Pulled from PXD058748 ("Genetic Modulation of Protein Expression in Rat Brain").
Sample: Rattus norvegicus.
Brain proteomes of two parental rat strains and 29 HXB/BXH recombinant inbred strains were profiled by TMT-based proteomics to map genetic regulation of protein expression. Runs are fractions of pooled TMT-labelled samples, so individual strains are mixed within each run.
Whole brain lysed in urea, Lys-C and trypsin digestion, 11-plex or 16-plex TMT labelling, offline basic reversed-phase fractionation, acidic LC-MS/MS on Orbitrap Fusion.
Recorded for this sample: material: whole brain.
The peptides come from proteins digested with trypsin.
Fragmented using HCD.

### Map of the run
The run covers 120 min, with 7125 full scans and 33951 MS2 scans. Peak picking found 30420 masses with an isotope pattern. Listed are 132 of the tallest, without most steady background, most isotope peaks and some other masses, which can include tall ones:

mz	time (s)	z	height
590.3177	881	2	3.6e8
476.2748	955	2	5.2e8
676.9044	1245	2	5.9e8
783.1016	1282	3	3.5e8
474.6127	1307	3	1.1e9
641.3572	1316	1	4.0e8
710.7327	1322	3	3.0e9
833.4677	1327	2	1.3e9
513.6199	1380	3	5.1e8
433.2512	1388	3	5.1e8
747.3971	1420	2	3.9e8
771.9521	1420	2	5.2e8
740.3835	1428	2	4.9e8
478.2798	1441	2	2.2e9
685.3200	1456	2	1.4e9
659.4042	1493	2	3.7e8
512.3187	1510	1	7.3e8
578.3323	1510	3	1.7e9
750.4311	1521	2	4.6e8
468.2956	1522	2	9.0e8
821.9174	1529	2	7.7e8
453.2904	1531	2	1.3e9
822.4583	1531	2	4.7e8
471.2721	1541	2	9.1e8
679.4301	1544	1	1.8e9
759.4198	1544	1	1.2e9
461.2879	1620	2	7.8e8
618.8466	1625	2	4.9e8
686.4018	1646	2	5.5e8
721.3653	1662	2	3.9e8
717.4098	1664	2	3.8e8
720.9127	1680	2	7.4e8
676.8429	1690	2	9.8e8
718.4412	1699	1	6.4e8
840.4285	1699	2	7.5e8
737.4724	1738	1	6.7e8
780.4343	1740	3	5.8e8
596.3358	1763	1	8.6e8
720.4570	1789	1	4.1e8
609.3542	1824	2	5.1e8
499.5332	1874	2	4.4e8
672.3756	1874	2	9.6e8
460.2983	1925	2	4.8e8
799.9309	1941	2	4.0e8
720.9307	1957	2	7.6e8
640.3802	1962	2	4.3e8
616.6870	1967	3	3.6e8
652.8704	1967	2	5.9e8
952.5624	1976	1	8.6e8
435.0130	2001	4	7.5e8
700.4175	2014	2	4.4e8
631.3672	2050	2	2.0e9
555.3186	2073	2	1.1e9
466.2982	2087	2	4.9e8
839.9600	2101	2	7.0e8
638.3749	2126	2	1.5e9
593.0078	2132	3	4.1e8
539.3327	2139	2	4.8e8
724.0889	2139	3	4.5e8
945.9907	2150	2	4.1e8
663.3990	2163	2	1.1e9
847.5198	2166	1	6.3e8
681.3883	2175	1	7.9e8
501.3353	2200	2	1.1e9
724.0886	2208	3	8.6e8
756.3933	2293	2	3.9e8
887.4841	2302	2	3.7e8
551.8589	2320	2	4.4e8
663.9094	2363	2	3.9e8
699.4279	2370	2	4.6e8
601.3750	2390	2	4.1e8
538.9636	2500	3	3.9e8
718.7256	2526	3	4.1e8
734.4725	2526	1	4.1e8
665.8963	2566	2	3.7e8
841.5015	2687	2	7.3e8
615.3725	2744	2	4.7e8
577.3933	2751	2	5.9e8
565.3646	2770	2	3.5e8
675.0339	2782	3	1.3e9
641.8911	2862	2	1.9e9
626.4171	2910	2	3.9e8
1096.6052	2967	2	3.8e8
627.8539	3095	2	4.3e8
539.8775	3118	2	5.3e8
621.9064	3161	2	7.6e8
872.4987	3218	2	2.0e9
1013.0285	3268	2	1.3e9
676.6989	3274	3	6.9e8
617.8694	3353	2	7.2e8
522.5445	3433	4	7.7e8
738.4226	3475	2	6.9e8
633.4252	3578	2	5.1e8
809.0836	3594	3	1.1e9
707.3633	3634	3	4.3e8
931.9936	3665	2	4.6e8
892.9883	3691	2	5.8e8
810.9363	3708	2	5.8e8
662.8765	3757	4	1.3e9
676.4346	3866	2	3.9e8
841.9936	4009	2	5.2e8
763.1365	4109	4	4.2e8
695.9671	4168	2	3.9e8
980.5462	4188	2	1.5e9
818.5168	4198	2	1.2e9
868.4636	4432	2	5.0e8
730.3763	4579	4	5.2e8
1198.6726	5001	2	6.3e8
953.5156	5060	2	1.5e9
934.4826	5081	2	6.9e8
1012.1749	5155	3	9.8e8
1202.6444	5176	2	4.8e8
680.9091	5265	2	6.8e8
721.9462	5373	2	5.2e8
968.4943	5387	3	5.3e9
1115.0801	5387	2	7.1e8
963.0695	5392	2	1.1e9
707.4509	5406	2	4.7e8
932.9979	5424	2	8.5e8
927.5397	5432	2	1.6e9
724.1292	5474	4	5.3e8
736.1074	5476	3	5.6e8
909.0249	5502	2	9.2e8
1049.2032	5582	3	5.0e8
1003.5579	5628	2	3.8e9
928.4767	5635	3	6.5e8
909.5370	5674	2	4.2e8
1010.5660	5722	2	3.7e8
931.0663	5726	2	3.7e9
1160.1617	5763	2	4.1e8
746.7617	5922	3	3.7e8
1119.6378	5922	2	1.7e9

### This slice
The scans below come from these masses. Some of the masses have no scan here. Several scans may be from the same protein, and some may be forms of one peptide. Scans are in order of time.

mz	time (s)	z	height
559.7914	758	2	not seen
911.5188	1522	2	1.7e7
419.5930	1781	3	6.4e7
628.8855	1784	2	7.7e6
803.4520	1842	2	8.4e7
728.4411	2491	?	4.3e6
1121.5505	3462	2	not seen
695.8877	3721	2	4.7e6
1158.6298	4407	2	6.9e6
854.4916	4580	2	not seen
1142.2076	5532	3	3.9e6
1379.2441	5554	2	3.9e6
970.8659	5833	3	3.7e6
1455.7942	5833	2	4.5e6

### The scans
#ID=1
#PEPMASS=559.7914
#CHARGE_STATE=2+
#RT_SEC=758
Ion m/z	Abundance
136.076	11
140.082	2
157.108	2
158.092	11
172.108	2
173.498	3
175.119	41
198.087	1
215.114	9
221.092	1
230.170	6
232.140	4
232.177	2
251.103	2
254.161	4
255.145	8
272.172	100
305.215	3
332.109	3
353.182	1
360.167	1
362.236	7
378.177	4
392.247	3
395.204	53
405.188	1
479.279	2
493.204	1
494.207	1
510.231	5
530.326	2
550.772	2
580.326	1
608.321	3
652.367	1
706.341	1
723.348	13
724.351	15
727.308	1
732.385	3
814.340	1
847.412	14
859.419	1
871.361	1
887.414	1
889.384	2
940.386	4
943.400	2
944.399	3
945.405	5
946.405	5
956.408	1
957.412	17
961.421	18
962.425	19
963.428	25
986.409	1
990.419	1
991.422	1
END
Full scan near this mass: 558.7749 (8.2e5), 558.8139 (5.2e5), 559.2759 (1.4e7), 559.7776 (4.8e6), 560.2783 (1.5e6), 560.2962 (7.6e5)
Ranked matches:
* [TMTpro]-GPASDDPR (prob. 0.95)
Protein: Protein kinase C beta type (Prkcb, P68403)
Peak assignments:
175.12  y1
272.17  y2
362.24  b1
530.33  b3
732.39  b5
847.41  b6
157.11  y1-18
158.09  y1-17
254.16  y2-18
255.15  y2-17
305.22  whole tag

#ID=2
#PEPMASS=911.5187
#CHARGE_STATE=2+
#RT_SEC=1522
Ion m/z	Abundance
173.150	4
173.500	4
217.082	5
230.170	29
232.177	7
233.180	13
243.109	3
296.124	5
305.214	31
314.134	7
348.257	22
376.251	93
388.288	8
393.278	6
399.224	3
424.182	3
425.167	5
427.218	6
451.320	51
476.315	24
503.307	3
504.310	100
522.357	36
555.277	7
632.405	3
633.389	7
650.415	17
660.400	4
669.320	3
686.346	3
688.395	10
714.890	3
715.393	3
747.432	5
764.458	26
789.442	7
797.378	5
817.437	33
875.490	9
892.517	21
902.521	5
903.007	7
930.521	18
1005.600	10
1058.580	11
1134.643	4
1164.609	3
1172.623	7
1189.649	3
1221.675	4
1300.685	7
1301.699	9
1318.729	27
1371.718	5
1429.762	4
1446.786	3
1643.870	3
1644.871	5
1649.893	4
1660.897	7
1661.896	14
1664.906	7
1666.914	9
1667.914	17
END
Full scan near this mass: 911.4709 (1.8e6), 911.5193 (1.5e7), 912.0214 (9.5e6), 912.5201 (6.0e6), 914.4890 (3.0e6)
Ranked matches:
* [TMTpro]-AQPSEIQNQAK[TMTpro] (prob. 0.99)
Protein: Apolipoprotein A-II (Apoa2, P04638)
Peak assignments:
451.32  y1
522.36  y2
650.42  y3
764.46  y4
892.52  y5
1005.60  y6
503.31  y6^2
1134.64  y7
1221.68  y8
1318.73  y9
1446.79  y10
376.25  b1
504.31  b2
688.40  b4
817.44  b5
930.52  b6
1058.58  b7
1172.62  b8
1300.69  b9
1371.72  b10
632.41  y3-18
633.39  y3-17
747.43  y4-17
875.49  y5-17
1301.70  y9-17
1429.76  y10-17
714.89  y10-18^2
348.26  a1
476.32  a2
660.40  a4
789.44  a5
902.52  precursor-18^2
903.01  precursor-17^2
217.08  int(SE)
243.11  int(QN)
296.12  int(PSE-18)
314.13  int(PSE)
427.22  int(PSEI)
555.28  int(PSEIQ)
669.32  int(PSEIQN)
305.21  whole tag
715.39  y10-18^2 13C

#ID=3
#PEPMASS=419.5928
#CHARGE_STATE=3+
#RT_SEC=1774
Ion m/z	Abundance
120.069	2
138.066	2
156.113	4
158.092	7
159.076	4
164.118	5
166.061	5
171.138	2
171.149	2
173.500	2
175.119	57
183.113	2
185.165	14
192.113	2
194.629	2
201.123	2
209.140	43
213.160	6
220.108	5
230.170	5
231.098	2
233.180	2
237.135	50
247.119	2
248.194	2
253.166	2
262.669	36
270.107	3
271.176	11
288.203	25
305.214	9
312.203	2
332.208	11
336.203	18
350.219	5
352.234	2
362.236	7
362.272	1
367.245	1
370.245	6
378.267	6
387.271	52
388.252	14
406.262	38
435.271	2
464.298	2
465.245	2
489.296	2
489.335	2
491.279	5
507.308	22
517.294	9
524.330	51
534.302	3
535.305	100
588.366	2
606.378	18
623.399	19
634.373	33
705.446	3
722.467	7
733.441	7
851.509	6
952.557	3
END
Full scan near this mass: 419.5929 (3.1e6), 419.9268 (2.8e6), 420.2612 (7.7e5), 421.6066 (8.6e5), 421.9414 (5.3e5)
Ranked matches:
* [TMTpro]-TEVVHVIR (prob. 0.99)
Protein: Ankyrin-3 (Ank3, O70511)
Peak assignments:
175.12  y1
288.20  y2
387.27  y3
524.33  y4
262.67  y4^2
623.40  y5
312.20  y5^2
722.47  y6
851.51  y7
406.26  b1
535.31  b2
634.37  b3
733.44  b4
158.09  y1-17
271.18  y2-17
370.25  y3-17
705.45  y6-17
517.29  b2-18
378.27  a1
507.31  a2
606.38  a3
185.17  int(VI-28)
209.14  int(VH-28)
213.16  int(VI)
237.14  int(VH)
336.20  int(VVH)
350.22  int(HVI)
435.27  int(VVHV)
465.25  int(EVVH)
305.21  whole tag

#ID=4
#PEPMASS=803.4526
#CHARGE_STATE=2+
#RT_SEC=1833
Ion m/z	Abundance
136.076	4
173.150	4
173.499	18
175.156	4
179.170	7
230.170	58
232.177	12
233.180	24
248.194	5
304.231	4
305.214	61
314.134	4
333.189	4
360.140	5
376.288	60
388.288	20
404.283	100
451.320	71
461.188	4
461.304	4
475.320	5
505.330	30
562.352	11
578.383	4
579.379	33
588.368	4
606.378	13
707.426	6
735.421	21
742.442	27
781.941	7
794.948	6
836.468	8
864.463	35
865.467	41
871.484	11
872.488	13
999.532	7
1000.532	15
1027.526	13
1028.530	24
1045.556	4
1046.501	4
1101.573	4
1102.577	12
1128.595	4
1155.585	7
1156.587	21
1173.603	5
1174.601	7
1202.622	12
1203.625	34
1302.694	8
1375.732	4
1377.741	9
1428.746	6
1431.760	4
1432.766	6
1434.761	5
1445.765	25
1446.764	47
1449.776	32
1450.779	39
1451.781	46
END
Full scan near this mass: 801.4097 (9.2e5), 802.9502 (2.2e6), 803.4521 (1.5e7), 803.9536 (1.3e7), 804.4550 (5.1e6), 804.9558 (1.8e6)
Ranked matches:
* [TMTpro]-VTTEEYQK[TMTpro] (prob. 0.99)
Protein: Coiled-coil-helix-coiled-coil-helix domain containing 3 (Chchd3, A0A8I6AD55)
Peak assignments:
451.32  y1
579.38  y2
742.44  y3
871.48  y4
1000.53  y5
1101.57  y6
1202.62  y7
404.28  b1
505.33  b2
606.38  b3
735.42  b4
864.46  b5
1027.53  b6
1155.59  b7
562.35  y2-17
588.37  b3-18
376.29  a1
578.38  a3
707.43  a4
836.47  a5
999.53  a6
360.14  int(TEE)
461.19  int(TTEE)
136.08  immonium Y
305.21  whole tag

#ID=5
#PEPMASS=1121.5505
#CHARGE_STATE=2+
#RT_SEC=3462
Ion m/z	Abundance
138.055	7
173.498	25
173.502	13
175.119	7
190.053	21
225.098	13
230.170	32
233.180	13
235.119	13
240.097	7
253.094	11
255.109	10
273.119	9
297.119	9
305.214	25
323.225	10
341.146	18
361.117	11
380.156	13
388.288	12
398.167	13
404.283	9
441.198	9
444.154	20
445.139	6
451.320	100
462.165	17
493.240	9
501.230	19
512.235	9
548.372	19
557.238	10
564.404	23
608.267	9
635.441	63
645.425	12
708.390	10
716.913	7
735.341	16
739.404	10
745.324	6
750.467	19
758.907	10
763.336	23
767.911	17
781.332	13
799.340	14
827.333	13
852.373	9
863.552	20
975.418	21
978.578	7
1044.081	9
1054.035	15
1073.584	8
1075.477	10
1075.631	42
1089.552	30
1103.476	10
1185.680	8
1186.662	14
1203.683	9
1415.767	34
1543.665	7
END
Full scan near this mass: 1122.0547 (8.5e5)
Ranked matches:
* [Acetyl]-M[Oxidation]NGTLDHPDQPDLDAIK[TMTpro] (prob. 0.99)
Protein: CUGBP Elav-like family member 1 (Celf1, Q4QQT3)
Peak assignments:
451.32  y1
564.40  y2
635.44  y3
750.47  y4
863.55  y5
978.58  y6
1075.63  y7
1203.68  y8
1415.77  y10
708.39  y10^2
190.05  b1
361.12  b3
462.17  b4
827.33  b7
1185.68  y8-18
1186.66  y8-17
767.91  y11-18^2
240.10  b2-64
297.12  b3-64
398.17  b4-64
444.15  b4-18
445.14  b4-17
557.24  b5-18
763.34  b7-64
975.42  b9-64
1103.48  b10-64
1543.67  b14-64
799.34  a7
1089.55  precursor-64^2
225.10  int(DH-28)
235.12  int(HP)
253.09  int(DH)
255.11  int(NGT-18)
273.12  int(NGT)
341.15  int(PDQ)
441.20  int(PDLD)
512.24  int(PDLDA)
305.21  whole tag

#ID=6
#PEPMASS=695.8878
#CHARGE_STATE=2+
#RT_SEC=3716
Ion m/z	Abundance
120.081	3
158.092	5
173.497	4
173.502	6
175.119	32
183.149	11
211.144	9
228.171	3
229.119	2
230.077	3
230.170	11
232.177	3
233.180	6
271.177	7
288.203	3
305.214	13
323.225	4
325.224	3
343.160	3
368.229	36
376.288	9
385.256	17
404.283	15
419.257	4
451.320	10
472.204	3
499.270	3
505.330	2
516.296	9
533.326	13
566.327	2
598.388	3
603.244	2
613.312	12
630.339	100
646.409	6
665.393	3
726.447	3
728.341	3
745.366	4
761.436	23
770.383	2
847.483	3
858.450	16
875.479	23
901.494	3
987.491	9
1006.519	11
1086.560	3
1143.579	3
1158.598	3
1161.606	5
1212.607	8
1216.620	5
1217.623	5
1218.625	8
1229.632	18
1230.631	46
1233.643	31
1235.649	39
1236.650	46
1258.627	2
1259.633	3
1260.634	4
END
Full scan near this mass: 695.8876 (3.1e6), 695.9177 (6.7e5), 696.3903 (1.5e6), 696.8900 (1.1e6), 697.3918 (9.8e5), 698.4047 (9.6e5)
Ranked matches:
* [TMTpro]-VELDNMPLR (prob. 0.99)
Protein: Non-POU domain-containing octamer-binding protein (Nono, Q5FVM4)
Peak assignments:
175.12  y1
288.20  y2
385.26  y3
516.30  y4
630.34  y5
745.37  y6
858.45  y7
987.49  y8
404.28  b1
533.33  b2
646.41  b3
761.44  b4
875.48  b5
1006.52  b6
158.09  y1-17
271.18  y2-17
368.23  y3-17
499.27  y4-17
613.31  y5-17
728.34  y6-17
376.29  a1
505.33  a2
847.48  a5
183.15  int(PL-28)
211.14  int(PL)
229.12  int(LD)
230.08  int(DN)
343.16  int(LDN)
472.20  int(ELDN)
305.21  whole tag

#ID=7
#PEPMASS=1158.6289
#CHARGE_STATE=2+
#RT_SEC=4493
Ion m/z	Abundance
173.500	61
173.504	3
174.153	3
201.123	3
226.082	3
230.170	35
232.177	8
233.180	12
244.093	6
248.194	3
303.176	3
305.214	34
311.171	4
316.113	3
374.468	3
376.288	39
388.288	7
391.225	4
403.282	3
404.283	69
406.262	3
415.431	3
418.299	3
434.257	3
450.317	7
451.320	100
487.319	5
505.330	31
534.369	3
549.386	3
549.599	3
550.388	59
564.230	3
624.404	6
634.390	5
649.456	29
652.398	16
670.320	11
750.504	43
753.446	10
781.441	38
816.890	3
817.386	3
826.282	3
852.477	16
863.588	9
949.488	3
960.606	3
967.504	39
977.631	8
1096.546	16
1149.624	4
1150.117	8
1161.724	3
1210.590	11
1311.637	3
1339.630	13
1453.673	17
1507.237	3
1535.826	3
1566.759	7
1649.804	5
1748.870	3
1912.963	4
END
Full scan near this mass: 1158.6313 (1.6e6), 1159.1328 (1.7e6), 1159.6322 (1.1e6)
Ranked matches:
* [TMTpro]-VTFEADENENITVVK[TMTpro] (prob. 0.99)
Protein: Coiled-coil-helix-coiled-coil-helix domain containing 3 (Chchd3, A0A8I6AD55)
Peak assignments:
451.32  y1
550.39  y2
649.46  y3
750.50  y4
863.59  y5
977.63  y6
1535.83  y11
404.28  b1
505.33  b2
652.40  b3
781.44  b4
852.48  b5
967.50  b6
1096.55  b7
1210.59  b8
1339.63  b9
1453.67  b10
1566.76  b11
960.61  y6-17
487.32  b2-18
634.39  b3-18
949.49  b6-18
1649.80  b12-18
1748.87  b13-18
376.29  a1
624.40  a3
753.45  a4
1311.64  a9
1149.62  precursor-18^2
1150.12  precursor-17^2
201.12  int(TV)
226.08  int(EN-18)
244.09  int(EN)
316.11  int(EAD)
305.21  whole tag

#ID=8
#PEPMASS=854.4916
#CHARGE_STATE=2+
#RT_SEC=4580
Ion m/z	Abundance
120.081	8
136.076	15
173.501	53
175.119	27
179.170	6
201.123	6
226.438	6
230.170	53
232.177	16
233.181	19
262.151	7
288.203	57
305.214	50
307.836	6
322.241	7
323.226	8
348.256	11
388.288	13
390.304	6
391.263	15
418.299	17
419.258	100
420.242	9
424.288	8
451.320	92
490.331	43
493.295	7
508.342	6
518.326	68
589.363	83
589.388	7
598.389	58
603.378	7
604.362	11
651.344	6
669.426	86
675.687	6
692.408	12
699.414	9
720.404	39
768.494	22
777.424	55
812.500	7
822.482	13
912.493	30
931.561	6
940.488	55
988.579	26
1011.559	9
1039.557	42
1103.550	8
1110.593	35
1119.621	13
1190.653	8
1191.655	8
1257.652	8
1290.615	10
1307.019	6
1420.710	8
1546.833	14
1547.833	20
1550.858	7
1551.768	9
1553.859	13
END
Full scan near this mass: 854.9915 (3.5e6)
Ranked matches:
* [TMTpro]-NVAMGYVAFK[TMTpro] (prob. 0.99)
Protein: Aminomethyltransferase (Amt, Q5XI85)
Peak assignments:
451.32  y1
598.39  y2
669.43  y3
768.49  y4
931.56  y5
988.58  y6
1119.62  y7
1190.65  y8
419.26  b1
518.33  b2
589.36  b3
720.40  b4
777.42  b5
940.49  b6
1039.56  b7
1110.59  b8
1257.65  b9
391.26  a1
490.33  a2
692.41  a4
912.49  a6
1011.56  a7
120.08  immonium F
136.08  immonium Y
305.21  whole tag
1191.66  y8 13C

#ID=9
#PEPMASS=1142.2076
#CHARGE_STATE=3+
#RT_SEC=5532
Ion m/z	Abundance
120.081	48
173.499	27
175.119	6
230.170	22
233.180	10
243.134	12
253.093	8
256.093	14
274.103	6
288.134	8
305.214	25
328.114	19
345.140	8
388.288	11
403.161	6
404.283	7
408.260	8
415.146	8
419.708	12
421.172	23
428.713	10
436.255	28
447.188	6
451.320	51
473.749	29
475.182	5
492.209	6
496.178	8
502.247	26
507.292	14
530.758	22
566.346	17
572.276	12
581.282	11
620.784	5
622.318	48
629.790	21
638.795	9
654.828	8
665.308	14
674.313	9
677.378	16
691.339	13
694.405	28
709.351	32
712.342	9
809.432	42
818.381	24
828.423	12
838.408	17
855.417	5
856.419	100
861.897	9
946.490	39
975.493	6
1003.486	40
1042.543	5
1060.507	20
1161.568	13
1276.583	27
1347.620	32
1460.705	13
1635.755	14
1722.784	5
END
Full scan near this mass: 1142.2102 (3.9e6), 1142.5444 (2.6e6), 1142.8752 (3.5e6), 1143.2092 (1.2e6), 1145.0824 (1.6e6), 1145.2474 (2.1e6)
Ranked matches:
* [TMTpro]-MADSFFGTDAILESPDDFSQHDQDK[TMTpro] (prob. 0.99)
Protein: Ankyrin-3 (Ank3, O70511)
Peak assignments:
451.32  y1
566.35  y2
694.41  y3
809.43  y4
946.49  y5
473.75  y5^2
654.83  y8^2
712.34  y9^2
1635.76  y11
818.38  y11^2
1722.78  y12
861.90  y12^2
436.26  b1
507.29  b2
622.32  b3
709.35  b4
856.42  b5
1003.49  b6
1060.51  b7
1276.58  b9
1347.62  b10
1460.71  b11
677.38  y3-17
691.34  b4-18
838.41  b5-18
408.26  a1
828.42  a5
975.49  a6
243.13  int(LE)
253.09  int(HD)
256.09  int(ADS-18)
274.10  int(ADS)
328.11  int(PDD)
345.14  int(GTDA)
415.15  int(SPDD)
421.17  int(ADSF)
475.18  int(PDDF)
496.18  int(HDQD)
120.08  immonium F
305.21  whole tag

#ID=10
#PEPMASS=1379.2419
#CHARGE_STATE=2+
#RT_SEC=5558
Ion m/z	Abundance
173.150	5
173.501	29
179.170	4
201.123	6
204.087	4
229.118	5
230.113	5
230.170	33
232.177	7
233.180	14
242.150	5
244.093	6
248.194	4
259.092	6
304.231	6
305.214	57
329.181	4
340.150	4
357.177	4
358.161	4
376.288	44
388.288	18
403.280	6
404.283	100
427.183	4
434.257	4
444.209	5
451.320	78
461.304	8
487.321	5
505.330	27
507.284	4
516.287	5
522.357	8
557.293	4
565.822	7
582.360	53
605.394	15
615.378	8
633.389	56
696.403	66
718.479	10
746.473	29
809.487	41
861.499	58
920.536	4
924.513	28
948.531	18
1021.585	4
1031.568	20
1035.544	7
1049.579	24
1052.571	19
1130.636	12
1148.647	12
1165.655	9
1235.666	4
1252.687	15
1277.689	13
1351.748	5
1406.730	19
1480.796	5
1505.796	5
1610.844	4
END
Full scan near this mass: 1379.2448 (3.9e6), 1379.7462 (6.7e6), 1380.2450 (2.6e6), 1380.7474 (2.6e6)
Ranked matches:
* [TMTpro]-VTQLDSTVEEVSLQDINMK[TMTpro] (prob. 0.99)
Protein: Wiskott-Aldrich syndrome protein family member (Wasf3, M0R7F3)
Peak assignments:
451.32  y1
582.36  y2
696.40  y3
809.49  y4
924.51  y5
1052.57  y6
1165.66  y7
1252.69  y8
1351.75  y9
1480.80  y10
404.28  b1
505.33  b2
633.39  b3
746.47  b4
861.50  b5
948.53  b6
1049.58  b7
1148.65  b8
1277.69  b9
1406.73  b10
1505.80  b11
1035.54  y6-17
1235.67  y8-17
487.32  b2-18
615.38  b3-18
1031.57  b7-18
1130.64  b8-18
376.29  a1
605.39  a3
718.48  a4
920.54  a6
1021.59  a7
201.12  int(TV)
229.12  int(LD)
230.11  int(TQ)
242.15  int(QL)
244.09  int(QD)
259.09  int(EE)
329.18  int(SLQ)
340.15  int(VEE-18)
357.18  int(QLD)
358.16  int(VEE)
444.21  int(QLDS)
305.21  whole tag

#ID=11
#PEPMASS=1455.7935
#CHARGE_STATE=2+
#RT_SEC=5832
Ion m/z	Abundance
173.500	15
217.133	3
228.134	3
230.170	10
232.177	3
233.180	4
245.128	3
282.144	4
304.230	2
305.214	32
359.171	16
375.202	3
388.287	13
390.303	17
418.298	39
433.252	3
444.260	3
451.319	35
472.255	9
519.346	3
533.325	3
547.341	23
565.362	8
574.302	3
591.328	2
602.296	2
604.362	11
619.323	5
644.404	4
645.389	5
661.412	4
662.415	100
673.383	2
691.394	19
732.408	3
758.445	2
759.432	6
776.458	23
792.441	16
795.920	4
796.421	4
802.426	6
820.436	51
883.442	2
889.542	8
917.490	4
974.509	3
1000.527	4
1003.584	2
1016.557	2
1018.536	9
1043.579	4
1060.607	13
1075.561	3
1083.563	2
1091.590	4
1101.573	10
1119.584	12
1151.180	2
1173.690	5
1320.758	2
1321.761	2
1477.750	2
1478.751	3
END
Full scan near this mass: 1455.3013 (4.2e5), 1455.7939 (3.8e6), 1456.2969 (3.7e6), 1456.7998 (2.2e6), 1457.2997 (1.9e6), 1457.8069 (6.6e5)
Ranked matches:
* [TMTpro]-IEGSEPTTPFNLFIGNLNPNK[TMTpro] (prob. 0.99)
Protein: Nucleolin (Ncl, P13383)
Peak assignments:
451.32  y1
565.36  y2
662.42  y3
776.46  y4
889.54  y5
1003.58  y6
1060.61  y7
1173.69  y8
1320.76  y9
418.30  b1
547.34  b2
604.36  b3
691.39  b4
820.44  b5
917.49  b6
1018.54  b7
1119.58  b8
1477.75  b11
644.40  y3-18
645.39  y3-17
758.45  y4-18
759.43  y4-17
1043.58  y7-17
673.38  b4-18
802.43  b5-18
1000.53  b7-18
1101.57  b8-18
390.30  a1
519.35  a2
792.44  a5
1091.59  a8
217.13  int(PF-28)
228.13  int(NL)
245.13  int(PF)
359.17  int(PFN)
375.20  int(FNL)
472.26  int(PFNL)
619.32  int(PFNLF)
732.41  int(PFNLFI)
305.21  whole tag
1321.76  y9 13C
1478.75  b11 13C

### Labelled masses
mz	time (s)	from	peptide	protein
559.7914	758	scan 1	[TMTpro]-GPASDDPR	Prkcb
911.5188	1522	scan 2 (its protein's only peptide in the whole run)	[TMTpro]-AQPSEIQNQAK[TMTpro]	Apoa2 (rests on one peptide)
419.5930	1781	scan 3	[TMTpro]-TEVVHVIR	Ank3
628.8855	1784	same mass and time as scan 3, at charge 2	[TMTpro]-TEVVHVIR	Ank3
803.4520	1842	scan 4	[TMTpro]-VTTEEYQK[TMTpro]	Chchd3
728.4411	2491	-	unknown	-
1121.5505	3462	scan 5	[Acetyl]-M[Oxidation]NGTLDHPDQPDLDAIK[TMTpro]	Celf1
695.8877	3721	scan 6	[TMTpro]-VELDNMPLR	Nono
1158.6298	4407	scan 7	[TMTpro]-VTFEADENENITVVK[TMTpro]	Chchd3
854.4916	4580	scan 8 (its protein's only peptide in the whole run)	[TMTpro]-NVAMGYVAFK[TMTpro]	Amt (rests on one peptide)
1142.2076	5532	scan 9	[TMTpro]-MADSFFGTDAILESPDDFSQHDQDK[TMTpro]	Ank3
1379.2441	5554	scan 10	[TMTpro]-VTQLDSTVEEVSLQDINMK[TMTpro]	Wasf3
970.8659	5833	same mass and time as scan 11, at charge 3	[TMTpro]-IEGSEPTTPFNLFIGNLNPNK[TMTpro]	Ncl
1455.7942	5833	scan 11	[TMTpro]-IEGSEPTTPFNLFIGNLNPNK[TMTpro]	Ncl

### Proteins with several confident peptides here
- Scans 3 and 9: 2 peptides of Ankyrin-3 (Ank3, O70511). These scans cover residues 2089-2113 and 2158-2165 of its 2622 residues.
- Scans 4 and 7: 2 peptides of Coiled-coil-helix-coiled-coil-helix domain containing 3 (Chchd3, A0A8I6AD55). These scans cover residues 10-24 and 163-170 of its 232 residues.